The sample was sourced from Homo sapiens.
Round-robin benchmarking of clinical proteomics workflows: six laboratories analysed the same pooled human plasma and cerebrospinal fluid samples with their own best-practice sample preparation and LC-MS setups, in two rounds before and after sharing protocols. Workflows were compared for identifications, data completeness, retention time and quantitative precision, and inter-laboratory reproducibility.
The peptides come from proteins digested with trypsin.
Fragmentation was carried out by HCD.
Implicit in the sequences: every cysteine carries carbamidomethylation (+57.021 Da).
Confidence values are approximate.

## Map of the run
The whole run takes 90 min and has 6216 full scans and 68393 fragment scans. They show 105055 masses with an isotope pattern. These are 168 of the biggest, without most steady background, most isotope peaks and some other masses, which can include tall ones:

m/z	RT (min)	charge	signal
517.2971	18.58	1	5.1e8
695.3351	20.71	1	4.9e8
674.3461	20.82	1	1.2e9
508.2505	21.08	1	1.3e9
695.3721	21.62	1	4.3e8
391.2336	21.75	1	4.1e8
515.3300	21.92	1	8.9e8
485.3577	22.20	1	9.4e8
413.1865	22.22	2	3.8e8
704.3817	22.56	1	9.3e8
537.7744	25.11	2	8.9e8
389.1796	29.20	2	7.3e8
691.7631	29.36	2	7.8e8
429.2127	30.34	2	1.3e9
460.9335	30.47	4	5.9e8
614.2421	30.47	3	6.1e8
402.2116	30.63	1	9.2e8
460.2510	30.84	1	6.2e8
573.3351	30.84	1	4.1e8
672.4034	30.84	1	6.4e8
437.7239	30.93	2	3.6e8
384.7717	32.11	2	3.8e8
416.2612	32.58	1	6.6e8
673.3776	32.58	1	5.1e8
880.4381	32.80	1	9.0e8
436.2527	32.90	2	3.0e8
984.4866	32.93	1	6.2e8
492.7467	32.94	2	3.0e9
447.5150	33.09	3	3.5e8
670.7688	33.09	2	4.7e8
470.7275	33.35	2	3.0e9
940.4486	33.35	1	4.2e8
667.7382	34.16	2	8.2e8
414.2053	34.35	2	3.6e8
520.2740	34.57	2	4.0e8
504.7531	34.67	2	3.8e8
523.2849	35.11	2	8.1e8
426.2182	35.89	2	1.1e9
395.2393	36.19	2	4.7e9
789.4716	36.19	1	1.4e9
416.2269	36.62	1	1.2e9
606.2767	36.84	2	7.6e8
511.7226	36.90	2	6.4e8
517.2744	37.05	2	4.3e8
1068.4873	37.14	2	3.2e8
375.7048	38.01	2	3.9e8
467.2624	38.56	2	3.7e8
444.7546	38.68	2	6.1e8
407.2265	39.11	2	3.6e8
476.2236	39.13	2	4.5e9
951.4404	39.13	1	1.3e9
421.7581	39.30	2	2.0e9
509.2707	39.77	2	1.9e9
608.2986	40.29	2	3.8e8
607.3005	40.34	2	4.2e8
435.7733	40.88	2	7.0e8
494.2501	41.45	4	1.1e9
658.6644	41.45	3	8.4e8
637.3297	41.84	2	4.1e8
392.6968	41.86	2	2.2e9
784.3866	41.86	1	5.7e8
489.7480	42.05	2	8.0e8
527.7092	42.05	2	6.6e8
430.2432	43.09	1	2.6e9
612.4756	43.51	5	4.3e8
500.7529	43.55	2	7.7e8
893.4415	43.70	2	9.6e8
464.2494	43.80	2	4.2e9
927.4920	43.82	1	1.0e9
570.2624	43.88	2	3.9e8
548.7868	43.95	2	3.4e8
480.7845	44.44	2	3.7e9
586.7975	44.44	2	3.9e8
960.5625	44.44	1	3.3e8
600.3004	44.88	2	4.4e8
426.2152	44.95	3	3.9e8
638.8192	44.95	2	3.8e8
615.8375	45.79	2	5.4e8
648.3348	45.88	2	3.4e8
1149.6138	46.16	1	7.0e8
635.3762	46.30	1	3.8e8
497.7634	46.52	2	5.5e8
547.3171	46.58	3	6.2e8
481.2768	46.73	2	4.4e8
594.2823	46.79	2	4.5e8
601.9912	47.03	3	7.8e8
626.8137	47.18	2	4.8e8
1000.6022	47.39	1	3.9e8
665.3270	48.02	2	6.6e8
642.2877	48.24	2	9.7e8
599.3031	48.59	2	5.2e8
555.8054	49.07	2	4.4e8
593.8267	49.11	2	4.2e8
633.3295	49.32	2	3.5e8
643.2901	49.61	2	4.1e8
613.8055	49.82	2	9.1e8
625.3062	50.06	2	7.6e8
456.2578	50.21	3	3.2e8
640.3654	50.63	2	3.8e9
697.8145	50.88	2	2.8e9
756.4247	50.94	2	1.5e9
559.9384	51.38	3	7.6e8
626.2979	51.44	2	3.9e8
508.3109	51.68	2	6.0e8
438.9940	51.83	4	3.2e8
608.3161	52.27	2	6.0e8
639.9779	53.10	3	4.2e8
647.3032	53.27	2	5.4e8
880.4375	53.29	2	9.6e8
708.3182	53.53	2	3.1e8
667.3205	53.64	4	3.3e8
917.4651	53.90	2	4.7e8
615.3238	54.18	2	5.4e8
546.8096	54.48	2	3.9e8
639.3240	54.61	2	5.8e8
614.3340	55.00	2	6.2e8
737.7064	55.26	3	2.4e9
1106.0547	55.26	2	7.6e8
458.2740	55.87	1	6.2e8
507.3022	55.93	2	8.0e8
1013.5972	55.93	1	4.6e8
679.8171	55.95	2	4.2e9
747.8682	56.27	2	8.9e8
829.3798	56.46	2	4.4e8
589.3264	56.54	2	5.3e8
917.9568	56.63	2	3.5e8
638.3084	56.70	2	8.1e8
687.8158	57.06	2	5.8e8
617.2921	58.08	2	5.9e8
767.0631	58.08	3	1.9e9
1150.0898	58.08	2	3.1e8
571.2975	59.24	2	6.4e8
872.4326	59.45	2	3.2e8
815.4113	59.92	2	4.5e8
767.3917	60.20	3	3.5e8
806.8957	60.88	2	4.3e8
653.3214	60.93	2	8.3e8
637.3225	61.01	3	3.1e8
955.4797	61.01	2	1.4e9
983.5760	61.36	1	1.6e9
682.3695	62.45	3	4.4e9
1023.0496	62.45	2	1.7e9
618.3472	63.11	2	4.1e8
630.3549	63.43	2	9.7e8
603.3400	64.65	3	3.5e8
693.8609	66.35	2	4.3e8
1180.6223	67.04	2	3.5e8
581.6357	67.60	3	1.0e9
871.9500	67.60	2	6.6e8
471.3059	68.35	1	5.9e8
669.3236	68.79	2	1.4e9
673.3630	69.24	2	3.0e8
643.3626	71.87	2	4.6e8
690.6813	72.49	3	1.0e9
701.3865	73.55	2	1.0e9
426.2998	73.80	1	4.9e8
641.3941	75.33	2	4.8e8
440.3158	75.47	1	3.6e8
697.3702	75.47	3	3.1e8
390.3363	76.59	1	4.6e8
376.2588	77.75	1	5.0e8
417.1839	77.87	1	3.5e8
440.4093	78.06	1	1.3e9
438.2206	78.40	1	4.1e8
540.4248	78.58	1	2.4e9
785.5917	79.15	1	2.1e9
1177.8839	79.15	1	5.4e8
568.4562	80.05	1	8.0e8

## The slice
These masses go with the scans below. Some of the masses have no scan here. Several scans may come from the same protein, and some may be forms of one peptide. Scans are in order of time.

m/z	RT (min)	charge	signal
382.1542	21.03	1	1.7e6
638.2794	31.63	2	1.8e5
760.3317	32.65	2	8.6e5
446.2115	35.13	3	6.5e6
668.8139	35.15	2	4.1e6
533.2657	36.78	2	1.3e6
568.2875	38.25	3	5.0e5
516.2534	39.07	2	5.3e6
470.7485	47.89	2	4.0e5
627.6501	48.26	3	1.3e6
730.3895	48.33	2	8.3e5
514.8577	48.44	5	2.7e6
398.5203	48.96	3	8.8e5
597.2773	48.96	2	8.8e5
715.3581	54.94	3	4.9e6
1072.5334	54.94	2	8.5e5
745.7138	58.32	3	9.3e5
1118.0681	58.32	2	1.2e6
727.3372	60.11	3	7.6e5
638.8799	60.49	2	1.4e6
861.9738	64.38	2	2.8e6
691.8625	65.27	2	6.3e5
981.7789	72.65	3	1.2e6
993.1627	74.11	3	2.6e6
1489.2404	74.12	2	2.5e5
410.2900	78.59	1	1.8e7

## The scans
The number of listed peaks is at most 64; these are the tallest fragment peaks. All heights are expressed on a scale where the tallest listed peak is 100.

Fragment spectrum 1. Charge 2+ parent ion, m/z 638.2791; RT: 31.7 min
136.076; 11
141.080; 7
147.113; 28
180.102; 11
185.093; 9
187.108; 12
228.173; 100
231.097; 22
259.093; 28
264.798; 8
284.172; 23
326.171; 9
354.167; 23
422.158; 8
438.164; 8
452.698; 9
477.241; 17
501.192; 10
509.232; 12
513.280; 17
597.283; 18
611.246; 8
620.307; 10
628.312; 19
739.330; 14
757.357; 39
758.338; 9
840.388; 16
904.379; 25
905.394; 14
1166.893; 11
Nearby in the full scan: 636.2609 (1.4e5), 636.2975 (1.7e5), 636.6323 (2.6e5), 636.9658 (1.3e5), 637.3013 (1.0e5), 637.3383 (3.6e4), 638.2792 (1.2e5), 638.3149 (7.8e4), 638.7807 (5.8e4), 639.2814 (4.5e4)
Peptide: EELM(+15.99)EDTQHK
Reliability: 99%
Other contenders: -
Fragment ions: y1 at 147.113 | a2 at 231.097 | b2 at 259.093 | y2 at 284.172 | b3-H2O at 354.167 | y7(2+) at 452.698 | y8-CH4SO(2+) at 477.241 | y8(2+) at 509.232 | y4 at 513.280 | y5 at 628.312 | y6-H2O at 739.330 | y6 at 757.357 | y7-CH4SO at 840.388 | y7 at 904.379

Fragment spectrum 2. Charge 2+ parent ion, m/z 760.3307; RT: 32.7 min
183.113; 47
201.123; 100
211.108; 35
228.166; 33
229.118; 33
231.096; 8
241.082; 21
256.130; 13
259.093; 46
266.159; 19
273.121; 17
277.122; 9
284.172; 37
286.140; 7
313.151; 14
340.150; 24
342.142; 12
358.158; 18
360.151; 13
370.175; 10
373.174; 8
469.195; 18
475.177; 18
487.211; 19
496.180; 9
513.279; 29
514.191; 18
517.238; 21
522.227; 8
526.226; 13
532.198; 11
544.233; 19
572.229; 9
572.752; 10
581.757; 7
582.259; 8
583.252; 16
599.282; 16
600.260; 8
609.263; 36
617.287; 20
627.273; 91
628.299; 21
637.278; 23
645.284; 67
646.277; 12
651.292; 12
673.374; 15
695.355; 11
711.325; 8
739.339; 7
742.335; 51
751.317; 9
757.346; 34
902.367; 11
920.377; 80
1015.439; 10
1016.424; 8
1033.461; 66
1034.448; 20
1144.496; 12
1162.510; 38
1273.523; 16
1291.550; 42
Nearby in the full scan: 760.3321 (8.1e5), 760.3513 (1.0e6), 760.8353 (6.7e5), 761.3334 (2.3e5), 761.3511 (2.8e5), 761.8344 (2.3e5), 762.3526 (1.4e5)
Against scan 1, this peptide measures about 244.10 Da heavier. Recurring here: scan 1's y2, y4, y5 and y6.
Peptide: EVEELM(+31.99)EDTQHK
Reliability: 90%
Other contenders: -
Fragment ions: a2 at 201.123 | b2-H2O at 211.108 | b2 at 229.118 | int(EE-CO) at 231.096 | int(EE-H2O) at 241.082 | int(EE) at 259.093 | y2-H2O at 266.159 | int(LM(+31.99)) at 277.122 | y2 at 284.172 | b3-H2O at 340.150 | b3 at 358.158 | y6-H2O(2+) at 370.175 | b4-H2O at 469.195 | b4 at 487.211 | y4 at 513.279 | y8(2+) at 517.238 | y9-H2O(2+) at 572.752 | y9(2+) at 581.757 | y9(2+) isotope at 582.259 | y5 at 628.299 | y10-H2O(2+) at 637.278 | y10(2+) at 646.277 | y6-H2O at 739.339 | precursor-H2O(2+) at 751.317 | y6 at 757.346 | y7-H2O at 902.367 | y7 at 920.377 | y8-H2O at 1015.439 | y8-NH3 at 1016.424 | y8 at 1033.461 | y9-H2O at 1144.496 | y9 at 1162.510 | y10-H2O at 1273.523 | y10 at 1291.550

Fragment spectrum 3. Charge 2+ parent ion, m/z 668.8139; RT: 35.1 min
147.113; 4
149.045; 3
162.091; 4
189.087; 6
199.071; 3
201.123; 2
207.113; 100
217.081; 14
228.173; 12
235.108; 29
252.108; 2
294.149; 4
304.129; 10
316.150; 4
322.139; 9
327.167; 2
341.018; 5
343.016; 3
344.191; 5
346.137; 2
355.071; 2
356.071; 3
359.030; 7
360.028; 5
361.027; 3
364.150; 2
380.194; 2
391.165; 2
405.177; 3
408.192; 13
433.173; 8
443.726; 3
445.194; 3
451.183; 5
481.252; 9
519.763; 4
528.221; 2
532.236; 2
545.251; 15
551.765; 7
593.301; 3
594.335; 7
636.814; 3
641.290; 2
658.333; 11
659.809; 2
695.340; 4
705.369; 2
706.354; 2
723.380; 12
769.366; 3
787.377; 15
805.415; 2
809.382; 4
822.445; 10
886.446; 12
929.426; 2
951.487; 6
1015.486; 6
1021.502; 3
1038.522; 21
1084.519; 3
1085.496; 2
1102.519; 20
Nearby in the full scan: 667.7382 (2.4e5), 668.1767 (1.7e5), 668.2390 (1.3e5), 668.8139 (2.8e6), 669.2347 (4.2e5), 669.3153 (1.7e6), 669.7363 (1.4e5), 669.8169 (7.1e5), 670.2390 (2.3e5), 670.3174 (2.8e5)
Peptide: SFSEVELHNM(+15.99)K
Reliability: 99%
Other contenders: -
Fragment ions: y1 at 147.113 | int(SE-CO) at 189.087 | int(SE-H2O) at 199.071 | a2 at 207.113 | int(SE) at 217.081 | b2 at 235.108 | int(HN) at 252.108 | y2 at 294.149 | b3-H2O at 304.129 | int(SEV) at 316.150 | b3 at 322.139 | y3-CH4SO at 344.191 | int(FSE) at 364.150 | int(ELH) at 380.194 | y3-NH3 at 391.165 | y3 at 408.192 | b4-H2O at 433.173 | y7(2+) at 443.726 | int(SEVE) at 445.194 | b4 at 451.183 | y4-CH4SO at 481.252 | y9-CH4SO(2+) at 519.763 | y4-NH3 at 528.221 | b5-H2O at 532.236 | y4 at 545.251 | y9(2+) at 551.765 | y5-CH4SO at 594.335 | precursor-CH4SO(2+) at 636.814 | y5 at 658.333 | precursor-H2O(2+) at 659.809 | y6-CH4SO at 723.380 | y6-H2O at 769.366 | y6 at 787.377 | y7-CH4SO at 822.445 | y7 at 886.446 | y8-CH4SO at 951.487 | y8 at 1015.486 | y9-CH4SO at 1038.522 | y9-H2O at 1084.519 | y9-NH3 at 1085.496 | y9 at 1102.519

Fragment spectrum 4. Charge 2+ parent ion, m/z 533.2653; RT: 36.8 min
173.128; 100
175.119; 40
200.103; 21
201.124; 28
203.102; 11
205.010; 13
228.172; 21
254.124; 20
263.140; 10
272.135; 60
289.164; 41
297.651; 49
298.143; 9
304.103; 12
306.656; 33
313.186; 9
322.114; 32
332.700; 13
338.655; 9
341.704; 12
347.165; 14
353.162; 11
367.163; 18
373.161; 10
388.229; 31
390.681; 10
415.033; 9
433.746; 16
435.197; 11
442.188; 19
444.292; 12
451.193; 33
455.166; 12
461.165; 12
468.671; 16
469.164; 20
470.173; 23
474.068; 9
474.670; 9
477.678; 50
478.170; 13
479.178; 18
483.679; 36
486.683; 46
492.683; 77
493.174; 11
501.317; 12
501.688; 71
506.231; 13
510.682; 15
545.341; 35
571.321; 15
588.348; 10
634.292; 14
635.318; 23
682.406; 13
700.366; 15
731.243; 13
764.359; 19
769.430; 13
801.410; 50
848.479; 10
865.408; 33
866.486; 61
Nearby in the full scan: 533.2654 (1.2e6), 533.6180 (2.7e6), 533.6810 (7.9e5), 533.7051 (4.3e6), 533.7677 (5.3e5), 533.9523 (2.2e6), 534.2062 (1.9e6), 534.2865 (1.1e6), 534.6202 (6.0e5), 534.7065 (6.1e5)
Peptide: SLTEEM(+15.99)ALR
Reliability: 98%
Other contenders: -
Fragment ions: a2 at 173.128 | y1 at 175.119 | b2 at 201.124 | y5-CH4SO at 571.321 | y5 at 635.318 | y6-CH4SO at 700.366 | y6 at 764.359 | y7-CH4SO at 801.410 | y7 at 865.408

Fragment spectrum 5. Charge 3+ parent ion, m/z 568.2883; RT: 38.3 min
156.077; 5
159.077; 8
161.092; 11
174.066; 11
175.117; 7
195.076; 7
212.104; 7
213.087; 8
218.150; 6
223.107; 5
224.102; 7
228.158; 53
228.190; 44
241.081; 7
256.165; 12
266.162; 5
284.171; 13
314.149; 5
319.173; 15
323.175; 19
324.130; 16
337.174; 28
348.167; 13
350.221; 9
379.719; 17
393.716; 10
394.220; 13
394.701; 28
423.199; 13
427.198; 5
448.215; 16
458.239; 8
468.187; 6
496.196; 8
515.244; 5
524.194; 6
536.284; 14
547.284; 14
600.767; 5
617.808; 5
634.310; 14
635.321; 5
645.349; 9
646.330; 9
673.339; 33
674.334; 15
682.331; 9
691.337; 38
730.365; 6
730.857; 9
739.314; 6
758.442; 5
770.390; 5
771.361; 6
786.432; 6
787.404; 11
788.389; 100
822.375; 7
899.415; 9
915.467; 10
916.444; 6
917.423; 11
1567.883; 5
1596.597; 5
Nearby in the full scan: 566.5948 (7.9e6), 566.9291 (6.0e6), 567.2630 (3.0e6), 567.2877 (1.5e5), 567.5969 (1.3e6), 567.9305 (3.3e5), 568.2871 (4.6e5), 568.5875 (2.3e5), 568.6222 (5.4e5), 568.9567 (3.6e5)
Peptide: GEHVLHLEPGSVESGR
Reliability: 99%
Other contenders: -
Fragment ions: a2 at 159.077 | y1 at 175.117 | b4(2+) at 212.104 | y3 at 319.173 | b3 at 324.130 | b6(2+) at 337.174 | int(HVL) at 350.221 | b7(2+) at 393.716 | y8(2+) at 394.701 | b4 at 423.199 | y4 at 448.215 | b8(2+) at 458.239 | b5 at 536.284 | y5 at 547.284 | y6 at 634.310 | a6 at 645.349 | b6 at 673.339 | y7 at 691.337 | y8-NH3 at 771.361 | b7 at 786.432 | y8 at 788.389 | y9-H2O at 899.415 | b8 at 915.467 | y9 at 917.423

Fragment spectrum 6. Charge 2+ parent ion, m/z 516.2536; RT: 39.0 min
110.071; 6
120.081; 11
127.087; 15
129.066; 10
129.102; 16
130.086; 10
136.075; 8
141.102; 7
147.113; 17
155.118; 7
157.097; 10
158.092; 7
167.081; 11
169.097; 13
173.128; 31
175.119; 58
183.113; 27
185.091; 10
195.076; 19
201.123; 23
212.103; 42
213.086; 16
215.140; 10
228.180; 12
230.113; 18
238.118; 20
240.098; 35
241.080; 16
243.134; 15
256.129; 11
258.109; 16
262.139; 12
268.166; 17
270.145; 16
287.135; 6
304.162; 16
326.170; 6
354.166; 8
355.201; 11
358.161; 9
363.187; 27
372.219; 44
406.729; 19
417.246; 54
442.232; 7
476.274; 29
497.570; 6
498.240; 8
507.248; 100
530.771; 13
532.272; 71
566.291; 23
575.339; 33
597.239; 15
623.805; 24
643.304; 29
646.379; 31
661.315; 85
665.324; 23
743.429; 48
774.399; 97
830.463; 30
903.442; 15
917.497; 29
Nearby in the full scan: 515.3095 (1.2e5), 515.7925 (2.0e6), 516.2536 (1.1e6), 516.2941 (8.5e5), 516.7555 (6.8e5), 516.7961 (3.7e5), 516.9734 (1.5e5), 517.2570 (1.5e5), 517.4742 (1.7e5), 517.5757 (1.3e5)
Peptide: QELEDLER
Reliability: 99%
Other contenders: -
Fragment ions: y1-NH3 at 158.092 | y1 at 175.119 | int(EL-CO) at 215.140 | a2 at 230.113 | b2-H2O at 240.098 | b2-NH3 at 241.080 | int(EL) at 243.134 | b2 at 258.109 | y2-NH3 at 287.135 | y2 at 304.162 | b3-NH3 at 354.166 | int(LED) at 358.161 | y3 at 417.246 | precursor-H2O(2+) at 507.248 | y4 at 532.272 | y5-H2O at 643.304 | y5 at 661.315 | y6 at 774.399 | y7 at 903.442
Probable second peptide in the scan: LSSPAVITDK (2+, m/z 515.79): y1 at 147.113 | b2 at 201.123 | y2 at 262.139 | y3 at 363.187 | y4 at 476.274 | y5 at 575.339 | y6 at 646.379 | y7 at 743.429 | y8 at 830.463 | y9 at 917.497

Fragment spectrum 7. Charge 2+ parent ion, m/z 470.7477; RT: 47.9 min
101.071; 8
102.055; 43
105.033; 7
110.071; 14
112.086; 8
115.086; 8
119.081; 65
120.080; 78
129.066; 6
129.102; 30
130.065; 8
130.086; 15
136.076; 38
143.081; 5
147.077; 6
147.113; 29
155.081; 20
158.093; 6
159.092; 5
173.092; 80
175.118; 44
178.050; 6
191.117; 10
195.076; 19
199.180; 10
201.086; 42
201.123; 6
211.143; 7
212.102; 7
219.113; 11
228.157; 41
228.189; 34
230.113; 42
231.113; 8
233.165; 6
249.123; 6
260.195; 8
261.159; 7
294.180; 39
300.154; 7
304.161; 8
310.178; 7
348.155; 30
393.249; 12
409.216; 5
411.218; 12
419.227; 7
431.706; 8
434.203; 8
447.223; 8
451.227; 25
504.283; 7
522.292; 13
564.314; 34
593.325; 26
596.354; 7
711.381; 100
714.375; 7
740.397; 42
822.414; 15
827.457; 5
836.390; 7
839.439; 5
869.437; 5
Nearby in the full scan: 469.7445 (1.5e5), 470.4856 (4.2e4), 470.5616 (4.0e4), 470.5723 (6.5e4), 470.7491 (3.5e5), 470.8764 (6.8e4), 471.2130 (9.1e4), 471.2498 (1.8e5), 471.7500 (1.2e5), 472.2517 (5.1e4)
Peptide: TQFLFER
Reliability: 99%
Other contenders: -
Fragment ions: Imm-Q at 101.071 | Imm-E at 102.055 | Imm-R-NH3 at 112.086 | Imm-F at 120.080 | y1-NH3 at 158.093 | y1 at 175.118 | b2-H2O at 212.102 | b2 at 230.113 | y2 at 304.161 | y6-H2O(2+) at 411.218 | y3-NH3 at 434.203 | y3 at 451.227 | y4 at 564.314 | y5 at 711.381 | y6-NH3 at 822.414 | y6 at 839.439

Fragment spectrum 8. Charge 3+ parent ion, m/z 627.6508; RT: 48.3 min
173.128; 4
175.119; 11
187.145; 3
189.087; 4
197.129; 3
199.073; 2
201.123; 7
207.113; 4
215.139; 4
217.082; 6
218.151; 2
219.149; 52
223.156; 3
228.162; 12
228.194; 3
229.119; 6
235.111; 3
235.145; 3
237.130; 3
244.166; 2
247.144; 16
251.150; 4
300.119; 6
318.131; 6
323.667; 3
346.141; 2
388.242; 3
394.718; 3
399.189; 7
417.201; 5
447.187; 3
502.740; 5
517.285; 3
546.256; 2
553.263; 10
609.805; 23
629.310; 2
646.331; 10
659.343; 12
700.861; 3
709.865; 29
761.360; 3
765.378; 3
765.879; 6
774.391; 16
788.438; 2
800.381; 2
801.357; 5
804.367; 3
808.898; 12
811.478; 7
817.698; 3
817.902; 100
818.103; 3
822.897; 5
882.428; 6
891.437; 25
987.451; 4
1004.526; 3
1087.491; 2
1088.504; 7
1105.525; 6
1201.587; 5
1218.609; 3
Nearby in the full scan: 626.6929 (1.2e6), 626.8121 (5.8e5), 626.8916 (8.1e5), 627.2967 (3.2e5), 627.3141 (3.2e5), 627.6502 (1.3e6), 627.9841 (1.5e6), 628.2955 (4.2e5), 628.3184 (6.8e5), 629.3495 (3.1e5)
Peptide: VFSETVITSVGDEEGRR
Reliability: 99%
Other contenders: -
Fragment ions: int(TV-CO) at 173.128 | y1 at 175.119 | int(IT-CO) at 187.145 | int(TS) at 189.087 | int(IT-H2O) at 197.129 | int(SE-H2O) at 199.073 | int(TV) at 201.123 | int(IT) at 215.139 | int(SE) at 217.082 | a2 at 219.149 | b2 at 247.144 | int(SET-H2O) at 300.119 | int(SET) at 318.131 | y5(2+) at 323.667 | y3 at 388.242 | int(SETV) at 417.201 | y9(2+) at 502.740 | y4 at 517.285 | b5-H2O at 546.256 | y10(2+) at 553.263 | y11(2+) at 609.805 | y5 at 646.331 | y12(2+) at 659.343 | y13-H2O(2+) at 700.861 | y13(2+) at 709.865 | y6 at 761.360 | y14-H2O(2+) at 765.378 | y14-NH3(2+) at 765.879 | y14(2+) at 774.391 | y7-NH3 at 801.357 | y15-H2O(2+) at 808.898 | y15(2+) at 817.902 | y16-H2O(2+) at 882.428 | y16(2+) at 891.437 | y9-NH3 at 987.451 | y10-NH3 at 1088.504 | y10 at 1105.525 | y11-NH3 at 1201.587 | y11 at 1218.609

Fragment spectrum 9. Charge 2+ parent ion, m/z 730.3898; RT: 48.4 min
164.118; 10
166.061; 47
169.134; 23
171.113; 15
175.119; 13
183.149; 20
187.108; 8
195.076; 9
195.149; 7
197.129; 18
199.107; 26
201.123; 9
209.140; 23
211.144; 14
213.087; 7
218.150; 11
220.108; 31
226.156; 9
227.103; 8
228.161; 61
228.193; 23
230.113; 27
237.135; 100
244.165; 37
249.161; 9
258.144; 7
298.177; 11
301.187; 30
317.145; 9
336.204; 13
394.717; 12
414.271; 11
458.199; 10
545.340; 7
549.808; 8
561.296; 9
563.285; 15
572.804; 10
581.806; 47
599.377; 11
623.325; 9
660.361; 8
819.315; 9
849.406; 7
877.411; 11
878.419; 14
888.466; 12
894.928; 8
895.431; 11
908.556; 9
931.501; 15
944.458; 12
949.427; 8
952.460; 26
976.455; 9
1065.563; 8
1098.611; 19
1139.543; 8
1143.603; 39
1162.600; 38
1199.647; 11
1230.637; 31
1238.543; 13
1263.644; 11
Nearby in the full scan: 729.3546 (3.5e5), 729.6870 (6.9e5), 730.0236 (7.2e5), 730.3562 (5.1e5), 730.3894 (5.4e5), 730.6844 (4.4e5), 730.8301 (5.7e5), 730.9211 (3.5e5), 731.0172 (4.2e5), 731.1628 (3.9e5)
Peptide: VPTPITEM(+15.99)EISVK
Reliability: 90%
Other contenders: -
Fragment ions: a2 at 169.134 | b2 at 197.129 | b3 at 298.177 | y10-CH4SO(2+) at 549.808 | y10-H2O(2+) at 572.804 | y10(2+) at 581.806 | y11-H2O(2+) at 623.325 | y8-CH4SO at 888.466 | y8 at 952.460 | y9 at 1065.563 | y10-CH4SO at 1098.611 | y10 at 1162.600 | y11-CH4SO at 1199.647 | y11 at 1263.644

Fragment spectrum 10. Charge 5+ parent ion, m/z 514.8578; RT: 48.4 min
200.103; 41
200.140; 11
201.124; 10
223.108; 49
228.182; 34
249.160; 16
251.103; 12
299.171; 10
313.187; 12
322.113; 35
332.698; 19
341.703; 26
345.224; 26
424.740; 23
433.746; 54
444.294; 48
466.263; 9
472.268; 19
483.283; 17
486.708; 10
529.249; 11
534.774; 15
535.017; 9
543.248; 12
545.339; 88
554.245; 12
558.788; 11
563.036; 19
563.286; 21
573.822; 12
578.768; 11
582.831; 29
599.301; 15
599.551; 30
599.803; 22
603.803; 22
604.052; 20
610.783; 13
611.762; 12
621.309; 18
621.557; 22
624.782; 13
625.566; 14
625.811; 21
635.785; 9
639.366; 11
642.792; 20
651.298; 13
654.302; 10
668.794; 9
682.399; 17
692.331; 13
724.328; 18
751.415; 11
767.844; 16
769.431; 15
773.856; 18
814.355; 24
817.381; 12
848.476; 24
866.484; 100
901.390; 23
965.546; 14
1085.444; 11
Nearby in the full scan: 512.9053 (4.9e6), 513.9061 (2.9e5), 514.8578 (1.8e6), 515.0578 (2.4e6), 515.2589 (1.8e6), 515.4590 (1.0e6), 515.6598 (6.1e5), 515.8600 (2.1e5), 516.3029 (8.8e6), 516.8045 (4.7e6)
Peptide: HEVKIGLGTDVAGGYSYSM(+15.99)LDAIR with an M+2 precursor
Reliability: 15%
Other contenders: DGAAMYSLINALSTNREMSEKIR, probability 10%
Another sequence also explains some of the peaks.
Fragment ions, taking the likeliest candidate: b6(2+) at 332.698 | y15(2+) at 817.381

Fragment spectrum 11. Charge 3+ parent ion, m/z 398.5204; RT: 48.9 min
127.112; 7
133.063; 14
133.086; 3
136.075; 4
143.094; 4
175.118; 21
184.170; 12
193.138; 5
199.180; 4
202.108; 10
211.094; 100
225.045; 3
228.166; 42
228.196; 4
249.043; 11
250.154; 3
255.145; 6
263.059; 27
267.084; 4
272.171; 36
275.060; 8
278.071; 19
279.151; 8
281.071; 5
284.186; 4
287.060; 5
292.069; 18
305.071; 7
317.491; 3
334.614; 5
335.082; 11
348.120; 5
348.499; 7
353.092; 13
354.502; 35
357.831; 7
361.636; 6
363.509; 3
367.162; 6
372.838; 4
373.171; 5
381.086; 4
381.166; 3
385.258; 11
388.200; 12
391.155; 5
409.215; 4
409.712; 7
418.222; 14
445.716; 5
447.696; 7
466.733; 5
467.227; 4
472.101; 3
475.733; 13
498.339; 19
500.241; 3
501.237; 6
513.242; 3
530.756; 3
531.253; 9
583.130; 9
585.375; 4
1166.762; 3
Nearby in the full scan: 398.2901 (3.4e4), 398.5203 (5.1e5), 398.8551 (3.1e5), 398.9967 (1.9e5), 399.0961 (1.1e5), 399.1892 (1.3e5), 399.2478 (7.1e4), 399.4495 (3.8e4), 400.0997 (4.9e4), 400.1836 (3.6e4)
Peptide: DQDGEILLPR and a calcium ion in place of two protons (+37.947 Da), position not fixed by the fragments
Reliability: 90%
Other contenders: -
Fragment ions: y1 at 175.118 | y2-NH3 at 255.145 | y2 at 272.171 | y7(3+) at 279.151 | y8(3+) at 317.491 | y3 at 385.258 | y7-H2O(2+) at 409.215 | y7(2+) at 418.222 | y8-H2O(2+) at 466.733 | y8(2+) at 475.733 | y4 at 498.339 | y9-H2O(2+) at 530.756 | y9-NH3(2+) at 531.253 | b5 at 583.130

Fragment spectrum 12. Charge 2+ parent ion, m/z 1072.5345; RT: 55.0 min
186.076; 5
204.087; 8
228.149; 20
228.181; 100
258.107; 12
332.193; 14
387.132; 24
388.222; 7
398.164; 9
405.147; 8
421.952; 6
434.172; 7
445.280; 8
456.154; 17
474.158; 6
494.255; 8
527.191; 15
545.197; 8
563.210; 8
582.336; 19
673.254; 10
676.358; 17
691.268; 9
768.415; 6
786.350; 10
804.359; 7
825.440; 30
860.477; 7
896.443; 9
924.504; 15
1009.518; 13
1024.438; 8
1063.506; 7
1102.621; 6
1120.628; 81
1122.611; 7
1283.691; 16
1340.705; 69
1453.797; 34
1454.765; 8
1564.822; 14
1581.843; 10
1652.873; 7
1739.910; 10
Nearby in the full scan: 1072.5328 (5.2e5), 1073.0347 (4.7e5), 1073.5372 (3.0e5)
Peptide: EGAM(+15.99)SAQLGYPVVGWHIANK
Reliability: 99%
Other contenders: -
Fragment ions: b3 at 258.107 | y3 at 332.193 | b4-H2O at 387.132 | b4 at 405.147 | int(M(+15.99)SAQ) at 434.172 | y4 at 445.280 | b5-H2O at 474.158 | b6-H2O at 545.197 | b6 at 563.210 | y5 at 582.336 | b7-H2O at 673.254 | int(PVVGWH) at 676.358 | b7 at 691.268 | y6 at 768.415 | b8-H2O at 786.350 | b8 at 804.359 | y7 at 825.440 | y8 at 924.504 | b10 at 1024.438 | y10 at 1120.628 | y11 at 1283.691 | y12 at 1340.705 | y13 at 1453.797 | y14-NH3 at 1564.822 | y14 at 1581.843 | y15 at 1652.873 | y16 at 1739.910

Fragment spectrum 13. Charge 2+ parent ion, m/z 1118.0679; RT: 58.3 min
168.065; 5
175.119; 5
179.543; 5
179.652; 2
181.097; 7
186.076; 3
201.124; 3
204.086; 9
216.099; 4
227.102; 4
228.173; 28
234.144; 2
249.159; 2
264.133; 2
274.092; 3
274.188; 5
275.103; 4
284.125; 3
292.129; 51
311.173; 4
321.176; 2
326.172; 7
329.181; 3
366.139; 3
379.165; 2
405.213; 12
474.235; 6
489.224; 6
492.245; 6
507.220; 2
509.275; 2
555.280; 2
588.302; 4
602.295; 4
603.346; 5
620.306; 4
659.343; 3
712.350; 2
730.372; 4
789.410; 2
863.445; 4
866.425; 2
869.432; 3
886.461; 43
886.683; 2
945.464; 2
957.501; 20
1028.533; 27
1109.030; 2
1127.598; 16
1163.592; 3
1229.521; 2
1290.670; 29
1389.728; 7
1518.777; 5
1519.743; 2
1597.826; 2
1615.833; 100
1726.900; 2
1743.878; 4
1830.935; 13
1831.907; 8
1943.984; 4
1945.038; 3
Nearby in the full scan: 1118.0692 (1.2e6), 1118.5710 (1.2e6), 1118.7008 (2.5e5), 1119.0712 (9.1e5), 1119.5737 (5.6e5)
Peptide: YQISQPEVYVAAPGESLEVR
Reliability: 99%
Other contenders: -
Fragment ions: y1 at 175.119 | int(IS) at 201.124 | int(SQ) at 216.099 | int(PE) at 227.102 | a2 at 264.133 | y2 at 274.188 | b2-NH3 at 275.103 | int(PGE) at 284.125 | b2 at 292.129 | int(QIS-H2O) at 311.173 | int(PEV) at 326.172 | int(QIS) at 329.181 | b3 at 405.213 | b4-H2O at 474.235 | b4 at 492.245 | int(PEVYV) at 588.302 | b5-H2O at 602.295 | y5 at 603.346 | b5 at 620.306 | int(PEVYVA) at 659.343 | y7 at 789.410 | y16-H2O(2+) at 863.445 | y8-NH3 at 869.432 | y8 at 886.461 | b8 at 945.464 | y9 at 957.501 | y10 at 1028.533 | y11 at 1127.598 | y12 at 1290.670 | y13 at 1389.728 | y14 at 1518.777 | y15-H2O at 1597.826 | y15 at 1615.833 | y16 at 1743.878 | y17 at 1830.935 | y18 at 1943.984

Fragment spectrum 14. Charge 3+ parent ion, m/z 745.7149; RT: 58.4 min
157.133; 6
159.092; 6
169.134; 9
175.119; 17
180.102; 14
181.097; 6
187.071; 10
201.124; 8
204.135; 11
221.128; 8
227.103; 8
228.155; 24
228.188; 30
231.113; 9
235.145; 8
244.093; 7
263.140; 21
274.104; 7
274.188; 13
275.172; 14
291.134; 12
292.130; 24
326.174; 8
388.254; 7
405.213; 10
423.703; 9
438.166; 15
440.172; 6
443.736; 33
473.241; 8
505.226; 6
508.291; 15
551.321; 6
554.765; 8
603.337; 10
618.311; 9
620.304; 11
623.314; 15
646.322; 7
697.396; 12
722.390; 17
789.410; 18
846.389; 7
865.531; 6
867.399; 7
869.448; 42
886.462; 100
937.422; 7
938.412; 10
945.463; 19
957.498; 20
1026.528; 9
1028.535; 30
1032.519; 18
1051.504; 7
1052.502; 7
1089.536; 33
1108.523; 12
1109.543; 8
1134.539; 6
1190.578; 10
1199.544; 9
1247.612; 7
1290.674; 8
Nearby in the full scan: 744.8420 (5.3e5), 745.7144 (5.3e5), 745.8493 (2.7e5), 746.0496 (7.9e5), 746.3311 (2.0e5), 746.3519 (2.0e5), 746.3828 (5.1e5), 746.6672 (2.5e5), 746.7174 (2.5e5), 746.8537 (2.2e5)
The same neutral mass as scan 13, in a different charge state and at about the same time. The peaks in common include that scan's y1, y2, y5, y7, y8, y9, y10 and y12.
Peptide: YQISQPEVYVAAPGESLEVR
Reliability: 99%
Other contenders: -
Fragment ions: y1 at 175.119 | int(GE) at 187.071 | int(IS) at 201.124 | int(PE) at 227.103 | int(VY-CO) at 235.145 | int(VY) at 263.140 | int(GES) at 274.104 | y2 at 274.188 | b2 at 292.130 | b3 at 405.213 | y8(2+) at 443.736 | y5 at 603.337 | b5 at 620.304 | y7 at 789.410 | b7 at 846.389 | y8-NH3 at 869.448 | y8 at 886.462 | b8 at 945.463 | y9 at 957.498 | y10 at 1028.535 | b9 at 1108.523 | b10-NH3 at 1190.578 | y12 at 1290.674
Probable second peptide in the scan: GGEGTGYFVDFSVR (2+, m/z 745.85): b3 at 244.093 | y5 at 623.314 | y8 at 1032.519 | y9 at 1089.536

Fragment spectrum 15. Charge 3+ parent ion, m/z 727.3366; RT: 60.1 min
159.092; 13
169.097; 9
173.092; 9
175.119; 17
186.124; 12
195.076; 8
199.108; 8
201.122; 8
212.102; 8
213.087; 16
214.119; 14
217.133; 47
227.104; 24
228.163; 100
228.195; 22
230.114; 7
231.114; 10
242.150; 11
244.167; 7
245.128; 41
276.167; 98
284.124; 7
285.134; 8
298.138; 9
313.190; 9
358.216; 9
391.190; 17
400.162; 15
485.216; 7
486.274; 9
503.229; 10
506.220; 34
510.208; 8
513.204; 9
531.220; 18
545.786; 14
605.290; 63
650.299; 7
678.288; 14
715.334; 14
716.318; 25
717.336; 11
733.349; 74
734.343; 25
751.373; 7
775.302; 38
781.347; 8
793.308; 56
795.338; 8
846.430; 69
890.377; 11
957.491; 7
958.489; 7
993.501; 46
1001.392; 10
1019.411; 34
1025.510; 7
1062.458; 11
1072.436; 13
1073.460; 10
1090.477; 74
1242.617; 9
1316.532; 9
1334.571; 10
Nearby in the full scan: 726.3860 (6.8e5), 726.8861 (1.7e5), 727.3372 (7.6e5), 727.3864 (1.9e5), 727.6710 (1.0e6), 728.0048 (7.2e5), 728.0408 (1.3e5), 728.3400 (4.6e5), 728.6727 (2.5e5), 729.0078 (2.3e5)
Peptide: ETYHFDPEAPFLQVDDTR
Reliability: 99%
Other contenders: -
Fragment ions: int(AP) at 169.097 | y1 at 175.119 | int(PE-CO) at 199.108 | b2-H2O at 213.087 | int(PF-CO) at 217.133 | int(PE) at 227.104 | int(LQ) at 242.150 | int(PF) at 245.128 | y2 at 276.167 | int(HF) at 285.134 | int(PEA) at 298.138 | int(PFL) at 358.216 | y3 at 391.190 | int(HFD) at 400.162 | int(PFLQ) at 486.274 | y4 at 506.220 | b8(2+) at 510.208 | b4-H2O at 513.204 | b4 at 531.220 | y9(2+) at 545.786 | y5 at 605.290 | b5 at 678.288 | y6-H2O at 715.334 | y6-NH3 at 716.318 | y6 at 733.349 | b6-H2O at 775.302 | b6 at 793.308 | y7 at 846.430 | b7 at 890.377 | y8 at 993.501 | b8-H2O at 1001.392 | b8 at 1019.411 | b9-H2O at 1072.436 | b11 at 1334.571

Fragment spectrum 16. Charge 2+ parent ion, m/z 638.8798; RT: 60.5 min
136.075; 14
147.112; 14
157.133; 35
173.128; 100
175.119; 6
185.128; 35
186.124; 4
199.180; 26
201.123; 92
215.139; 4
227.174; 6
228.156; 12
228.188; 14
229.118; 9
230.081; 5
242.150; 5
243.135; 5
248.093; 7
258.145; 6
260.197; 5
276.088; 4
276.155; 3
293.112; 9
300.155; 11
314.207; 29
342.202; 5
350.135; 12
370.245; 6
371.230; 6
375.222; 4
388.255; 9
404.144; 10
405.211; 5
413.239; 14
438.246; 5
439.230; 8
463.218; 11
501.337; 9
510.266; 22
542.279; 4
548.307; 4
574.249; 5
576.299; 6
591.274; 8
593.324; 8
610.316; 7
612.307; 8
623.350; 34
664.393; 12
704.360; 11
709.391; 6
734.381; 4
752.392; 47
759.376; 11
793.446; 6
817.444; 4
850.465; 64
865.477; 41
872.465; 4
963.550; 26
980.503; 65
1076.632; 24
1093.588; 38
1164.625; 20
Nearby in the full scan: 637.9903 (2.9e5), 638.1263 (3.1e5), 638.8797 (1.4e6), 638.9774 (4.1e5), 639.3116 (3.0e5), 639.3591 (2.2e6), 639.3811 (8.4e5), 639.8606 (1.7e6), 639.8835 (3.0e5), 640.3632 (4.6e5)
Peptide: TVLIGEYLQIK
Reliability: 99%
Other contenders: -
Fragment ions: Imm-Y at 136.075 | y1 at 147.112 | a2 at 173.128 | b2 at 201.123 | y2 at 260.197 | int(IGE) at 300.155 | b3 at 314.207 | int(GEY) at 350.135 | y3-H2O at 370.245 | y3-NH3 at 371.230 | y3 at 388.255 | int(YLQ) at 405.211 | int(IGEY) at 463.218 | y4 at 501.337 | y6 at 793.446 | y7 at 850.465 | y8 at 963.550 | y9 at 1076.632
Probable second peptide in the scan: LALDIEIATYR (2+, m/z 639.36): y1 at 175.119 | b2 at 185.128 | b4 at 413.239 | y3 at 439.230 | y4 at 510.266 | y5 at 623.350 | y6 at 752.392 | y7 at 865.477 | y8 at 980.503 | y9 at 1093.588 | y10 at 1164.625

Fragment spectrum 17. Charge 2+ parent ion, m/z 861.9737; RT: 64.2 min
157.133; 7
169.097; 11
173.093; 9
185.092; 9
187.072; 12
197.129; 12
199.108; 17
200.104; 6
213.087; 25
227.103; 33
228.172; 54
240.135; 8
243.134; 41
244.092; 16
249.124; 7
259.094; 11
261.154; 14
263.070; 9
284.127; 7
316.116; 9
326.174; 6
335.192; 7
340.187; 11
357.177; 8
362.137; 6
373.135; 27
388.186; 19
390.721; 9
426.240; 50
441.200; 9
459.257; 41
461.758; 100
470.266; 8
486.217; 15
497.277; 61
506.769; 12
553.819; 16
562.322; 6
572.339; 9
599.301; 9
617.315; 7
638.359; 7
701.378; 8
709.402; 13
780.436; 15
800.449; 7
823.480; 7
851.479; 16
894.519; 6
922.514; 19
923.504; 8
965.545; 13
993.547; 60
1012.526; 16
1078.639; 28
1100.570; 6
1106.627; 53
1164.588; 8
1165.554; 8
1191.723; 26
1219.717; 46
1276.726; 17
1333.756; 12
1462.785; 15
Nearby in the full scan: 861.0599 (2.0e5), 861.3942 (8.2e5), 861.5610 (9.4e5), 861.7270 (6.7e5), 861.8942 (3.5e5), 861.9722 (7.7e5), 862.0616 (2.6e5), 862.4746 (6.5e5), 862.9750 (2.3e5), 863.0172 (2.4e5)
Peptide: ALREPAAAAAALLGGEEI
Reliability: 99%
Other contenders: -
Fragment ions: a2 at 157.133 | int(PA) at 169.097 | int(GE) at 187.072 | int(EP-CO) at 199.108 | int(EP) at 227.103 | int(PAA) at 240.135 | y2-H2O at 243.134 | int(GGE) at 244.092 | int(EE) at 259.094 | int(GEE) at 316.116 | int(LGGE) at 357.177 | int(GGEE) at 373.135 | b9(2+) at 426.240 | b10(2+) at 461.758 | b4 at 470.266 | y5-H2O at 486.217 | b11(2+) at 497.277 | b12(2+) at 553.819 | y6-H2O at 599.301 | y6 at 617.315 | b6 at 638.359 | b7 at 709.402 | b8 at 780.436 | a9 at 823.480 | b9 at 851.479 | a10 at 894.519 | b10 at 922.514 | a11 at 965.545 | b11 at 993.547 | a12 at 1078.639 | b12 at 1106.627 | a13 at 1191.723 | b13 at 1219.717 | b14 at 1276.726 | b15 at 1333.756 | b16 at 1462.785

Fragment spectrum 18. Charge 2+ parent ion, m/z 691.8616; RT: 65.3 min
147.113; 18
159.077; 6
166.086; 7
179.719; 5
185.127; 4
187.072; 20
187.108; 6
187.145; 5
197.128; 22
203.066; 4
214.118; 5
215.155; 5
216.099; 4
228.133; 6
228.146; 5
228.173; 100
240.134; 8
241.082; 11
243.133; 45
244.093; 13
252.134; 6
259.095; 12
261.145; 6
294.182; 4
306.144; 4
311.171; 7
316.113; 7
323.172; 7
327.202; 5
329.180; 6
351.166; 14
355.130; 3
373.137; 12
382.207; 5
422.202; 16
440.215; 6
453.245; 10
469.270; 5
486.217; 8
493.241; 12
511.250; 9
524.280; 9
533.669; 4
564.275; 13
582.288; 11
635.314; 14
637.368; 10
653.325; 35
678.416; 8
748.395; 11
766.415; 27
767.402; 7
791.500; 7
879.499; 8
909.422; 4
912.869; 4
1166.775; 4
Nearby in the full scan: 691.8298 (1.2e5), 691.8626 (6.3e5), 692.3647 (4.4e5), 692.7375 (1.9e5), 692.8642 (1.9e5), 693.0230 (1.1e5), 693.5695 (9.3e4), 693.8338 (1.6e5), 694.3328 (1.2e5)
Compared with scan 17, the neutral mass is about 340.22 Da lighter. Moved by the same mass: that scan's b8 to 440.215 (b5 here), b9 to 511.250 (b6 here), b10 to 582.288 (b7 here), b11 to 653.325 (b8 here), b12 to 766.415 (b9 here).
Peptide: EPAAAAAALLGGEEI
Reliability: 99%
Other contenders: -
Fragment ions: int(AAA) at 214.118 | int(LGG) at 228.133 | int(PAA) at 240.134 | y2-H2O at 243.133 | int(GGE) at 244.093 | y2 at 261.145 | int(PAAA) at 311.171 | int(GEE) at 316.113 | int(AAAL) at 327.202 | b4-H2O at 351.166 | int(GGEE) at 373.137 | int(PAAAA) at 382.207 | b5-H2O at 422.202 | b5 at 440.215 | int(PAAAAA) at 453.245 | y5-H2O at 486.217 | b6-H2O at 493.241 | b6 at 511.250 | b7-H2O at 564.275 | b7 at 582.288 | b8-H2O at 635.314 | b8 at 653.325 | b9-H2O at 748.395 | b9 at 766.415 | b10 at 879.499

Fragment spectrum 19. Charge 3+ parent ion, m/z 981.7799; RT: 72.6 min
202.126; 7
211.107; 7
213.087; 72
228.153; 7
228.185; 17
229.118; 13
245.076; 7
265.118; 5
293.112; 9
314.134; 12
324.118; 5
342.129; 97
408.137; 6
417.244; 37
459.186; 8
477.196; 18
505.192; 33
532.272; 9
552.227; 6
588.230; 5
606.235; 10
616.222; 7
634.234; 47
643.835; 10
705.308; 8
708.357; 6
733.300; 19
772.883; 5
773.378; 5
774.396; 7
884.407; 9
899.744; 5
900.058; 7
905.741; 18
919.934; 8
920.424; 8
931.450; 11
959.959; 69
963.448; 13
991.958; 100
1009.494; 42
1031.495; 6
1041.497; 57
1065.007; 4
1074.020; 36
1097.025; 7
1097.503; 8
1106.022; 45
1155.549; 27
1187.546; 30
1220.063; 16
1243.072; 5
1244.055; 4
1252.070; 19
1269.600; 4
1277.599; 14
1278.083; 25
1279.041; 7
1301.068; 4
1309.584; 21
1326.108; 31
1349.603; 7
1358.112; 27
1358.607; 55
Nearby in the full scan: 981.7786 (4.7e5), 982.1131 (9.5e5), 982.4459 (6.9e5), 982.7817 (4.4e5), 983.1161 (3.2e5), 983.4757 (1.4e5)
Compared with scan 6, the neutral mass is about 1911.83 Da heavier. Recurring here: scan 6's y3, y4 and y6.
Peptide: EVPDEYEVGSFM(+15.99)EEVRQELEDLER
Reliability: 99%
Other contenders: -
Fragment ions: b2-H2O at 211.107 | b2 at 229.118 | int(PDE-H2O) at 324.118 | int(PDE) at 342.129 | int(DEY) at 408.137 | y3 at 417.244 | int(PDEY) at 505.192 | y4 at 532.272 | b5-H2O at 552.227 | int(PDEYE) at 634.234 | y10(2+) at 643.835 | a6 at 705.308 | y11(2+) at 708.357 | b6 at 733.300 | y12(2+) at 772.883 | y12(2+) isotope at 773.378 | y6 at 774.396 | y22(3+) at 905.741 | y14(2+) at 919.934 | y15-CH4SO(2+) at 931.450 | y16-CH4SO(2+) at 959.959 | y15(2+) at 963.448 | y16(2+) at 991.958 | y17-CH4SO(2+) at 1009.494 | y8 at 1031.495 | y17(2+) at 1041.497 | y18-CH4SO(2+) at 1074.020 | y18-H2O(2+) at 1097.025 | y18-NH3(2+) at 1097.503 | y18(2+) at 1106.022 | y19-CH4SO(2+) at 1155.549 | y19(2+) at 1187.546 | y20-CH4SO(2+) at 1220.063 | y20-H2O(2+) at 1243.072 | y20(2+) at 1252.070 | y21-NH3(2+) at 1301.068 | y21(2+) at 1309.584 | y22-CH4SO(2+) at 1326.108 | y22-NH3(2+) at 1349.603 | y22(2+) at 1358.112 | y22(2+) isotope at 1358.607

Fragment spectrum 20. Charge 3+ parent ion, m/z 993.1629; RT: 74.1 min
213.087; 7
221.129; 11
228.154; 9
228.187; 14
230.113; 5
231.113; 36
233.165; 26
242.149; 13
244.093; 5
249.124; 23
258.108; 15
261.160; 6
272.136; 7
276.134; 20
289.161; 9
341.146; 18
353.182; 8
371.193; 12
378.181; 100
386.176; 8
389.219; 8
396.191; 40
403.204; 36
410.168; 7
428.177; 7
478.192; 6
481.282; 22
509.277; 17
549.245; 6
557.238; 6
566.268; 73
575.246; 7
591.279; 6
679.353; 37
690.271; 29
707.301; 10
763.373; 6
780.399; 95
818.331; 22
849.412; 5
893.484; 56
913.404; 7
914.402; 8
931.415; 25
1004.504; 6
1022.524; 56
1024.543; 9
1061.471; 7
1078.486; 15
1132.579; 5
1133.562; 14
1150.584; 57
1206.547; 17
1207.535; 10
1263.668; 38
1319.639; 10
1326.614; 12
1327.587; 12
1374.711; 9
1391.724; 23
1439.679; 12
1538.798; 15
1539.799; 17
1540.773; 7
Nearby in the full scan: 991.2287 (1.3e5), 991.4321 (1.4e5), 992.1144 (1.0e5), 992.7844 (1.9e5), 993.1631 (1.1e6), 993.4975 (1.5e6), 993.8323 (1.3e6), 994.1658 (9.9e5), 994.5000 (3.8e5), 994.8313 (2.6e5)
Peptide: FTFIPDQSFDQLFQLQEITLYNNR
Reliability: 99%
Other contenders: -
Fragment ions: int(PD) at 213.087 | a2 at 221.129 | int(QE-CO) at 230.113 | b2-H2O at 231.113 | int(FI-CO) at 233.165 | int(QL) at 242.149 | int(DQ) at 244.093 | b2 at 249.124 | int(QE) at 258.108 | int(FI) at 261.160 | y2-NH3 at 272.136 | int(FQ) at 276.134 | y2 at 289.161 | int(PDQ) at 341.146 | int(LQE-H2O) at 353.182 | int(LQE) at 371.193 | b3-H2O at 378.181 | y3-NH3 at 386.176 | int(QLF) at 389.219 | b3 at 396.191 | y3 at 403.204 | int(PDQS) at 428.177 | int(DQSF) at 478.192 | a4 at 481.282 | b4 at 509.277 | y4-NH3 at 549.245 | y4 at 566.268 | int(PDQSF) at 575.246 | y5 at 679.353 | int(PDQSFD) at 690.271 | y6-NH3 at 763.373 | y6 at 780.399 | b7 at 849.412 | y7 at 893.484 | y8 at 1022.524 | y9-H2O at 1132.579 | y9-NH3 at 1133.562 | y9 at 1150.584 | y10 at 1263.668 | y11-NH3 at 1374.711 | y11 at 1391.724 | b12 at 1439.679 | y12 at 1538.798 | y12 isotope at 1539.799

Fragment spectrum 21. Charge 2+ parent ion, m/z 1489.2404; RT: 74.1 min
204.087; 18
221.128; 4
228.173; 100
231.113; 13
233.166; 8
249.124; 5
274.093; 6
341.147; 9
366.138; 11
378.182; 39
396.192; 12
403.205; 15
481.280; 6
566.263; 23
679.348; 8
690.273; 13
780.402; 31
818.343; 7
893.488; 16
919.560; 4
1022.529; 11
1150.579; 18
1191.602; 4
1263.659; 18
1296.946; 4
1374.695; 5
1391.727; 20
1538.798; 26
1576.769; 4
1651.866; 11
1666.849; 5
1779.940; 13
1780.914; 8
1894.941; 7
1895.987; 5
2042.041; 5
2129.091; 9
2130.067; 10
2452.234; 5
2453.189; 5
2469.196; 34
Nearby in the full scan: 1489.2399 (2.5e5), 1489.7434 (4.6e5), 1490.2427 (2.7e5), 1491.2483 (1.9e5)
The same neutral mass as scan 20, in a different charge state and at about the same time. Recurring here: scan 20's y5, y6, y7, y8, y9, y10, y11 and y12.
Peptide: FTFIPDQSFDQLFQLQEITLYNNR
Reliability: 99%
Other contenders: -
Fragment ions: a2 at 221.128 | b2-H2O at 231.113 | b2 at 249.124 | int(PDQ) at 341.147 | b3-H2O at 378.182 | b3 at 396.192 | y3 at 403.205 | y4 at 566.263 | y5 at 679.348 | int(PDQSFD) at 690.273 | y6 at 780.402 | y7 at 893.488 | y8 at 1022.529 | y9 at 1150.579 | y10 at 1263.659 | y11-NH3 at 1374.695 | y11 at 1391.727 | y12 at 1538.798 | y13 at 1651.866 | y14 at 1779.940 | y15 at 1894.941 | y16 at 2042.041 | y17 at 2129.091 | y20 at 2469.196

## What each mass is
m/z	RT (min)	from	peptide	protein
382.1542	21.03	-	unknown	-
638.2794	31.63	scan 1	EELM(+15.99)EDTQHK	DKK3
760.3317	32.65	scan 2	EVEELM(+31.99)EDTQHK	DKK3
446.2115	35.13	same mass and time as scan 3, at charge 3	SFSEVELHNM(+15.99)K	DAG1
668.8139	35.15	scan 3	SFSEVELHNM(+15.99)K	DAG1
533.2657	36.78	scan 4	SLTEEM(+15.99)ALR	DKK3
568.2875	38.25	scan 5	GEHVLHLEPGSVESGR	SEMA3G
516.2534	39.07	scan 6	QELEDLER	DKK3
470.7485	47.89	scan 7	TQFLFER	HS6ST3
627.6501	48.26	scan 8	VFSETVITSVGDEEGRR	DKK3
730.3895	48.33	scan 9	VPTPITEM(+15.99)EISVK	SEMA3G
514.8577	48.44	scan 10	HEVKIGLGTDVAGGYSYSM(+15.99)LDAIR with an M+2 precursor (only a guess)	GDA, if the peptide is right
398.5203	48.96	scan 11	DQDGEILLPR, carrying a calcium ion in place of two protons (+37.947 Da) at an undetermined site	DKK3
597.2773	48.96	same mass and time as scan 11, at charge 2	DQDGEILLPR plus a calcium ion in place of two protons (+37.947 Da), site not determined	DKK3
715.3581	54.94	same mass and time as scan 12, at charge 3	EGAM(+15.99)SAQLGYPVVGWHIANK	DAG1
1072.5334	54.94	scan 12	EGAM(+15.99)SAQLGYPVVGWHIANK	DAG1
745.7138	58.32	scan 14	YQISQPEVYVAAPGESLEVR	FGFR2
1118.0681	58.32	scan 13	YQISQPEVYVAAPGESLEVR	FGFR2
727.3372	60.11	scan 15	ETYHFDPEAPFLQVDDTR	MAN2A2
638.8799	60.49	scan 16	TVLIGEYLQIK	FGFR2
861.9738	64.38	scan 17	ALREPAAAAAALLGGEEI	DKK3
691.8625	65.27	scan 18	EPAAAAAALLGGEEI	DKK3
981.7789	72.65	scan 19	EVPDEYEVGSFM(+15.99)EEVRQELEDLER	DKK3
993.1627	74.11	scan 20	FTFIPDQSFDQLFQLQEITLYNNR	OMG
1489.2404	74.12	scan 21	FTFIPDQSFDQLFQLQEITLYNNR	OMG
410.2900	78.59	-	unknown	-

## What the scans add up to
- Scans 1, 2, 4, 6, 8, 11, 17, 18 and 19: 9 peptides of Dickkopf-related protein 3 (DKK3, Q9UBP4). These scans cover residues 53-64, 127-143 and 293-350 of its 350 residues.
- Scans 3 and 12: 2 peptides of Dystroglycan 1 (DAG1, Q14118). These scans cover residues 216-226 and 283-302 of its 895 residues.
- Scans 5 and 9: 2 peptides of Semaphorin-3G (SEMA3G, Q9NS98). These scans cover residues 152-167 and 490-502 of its 782 residues.
- Scans 13, 14 and 16: 2 peptides of Fibroblast growth factor receptor 2 (FGFR2, P21802). These scans cover residues 42-61 and 85-95 of its 821 residues.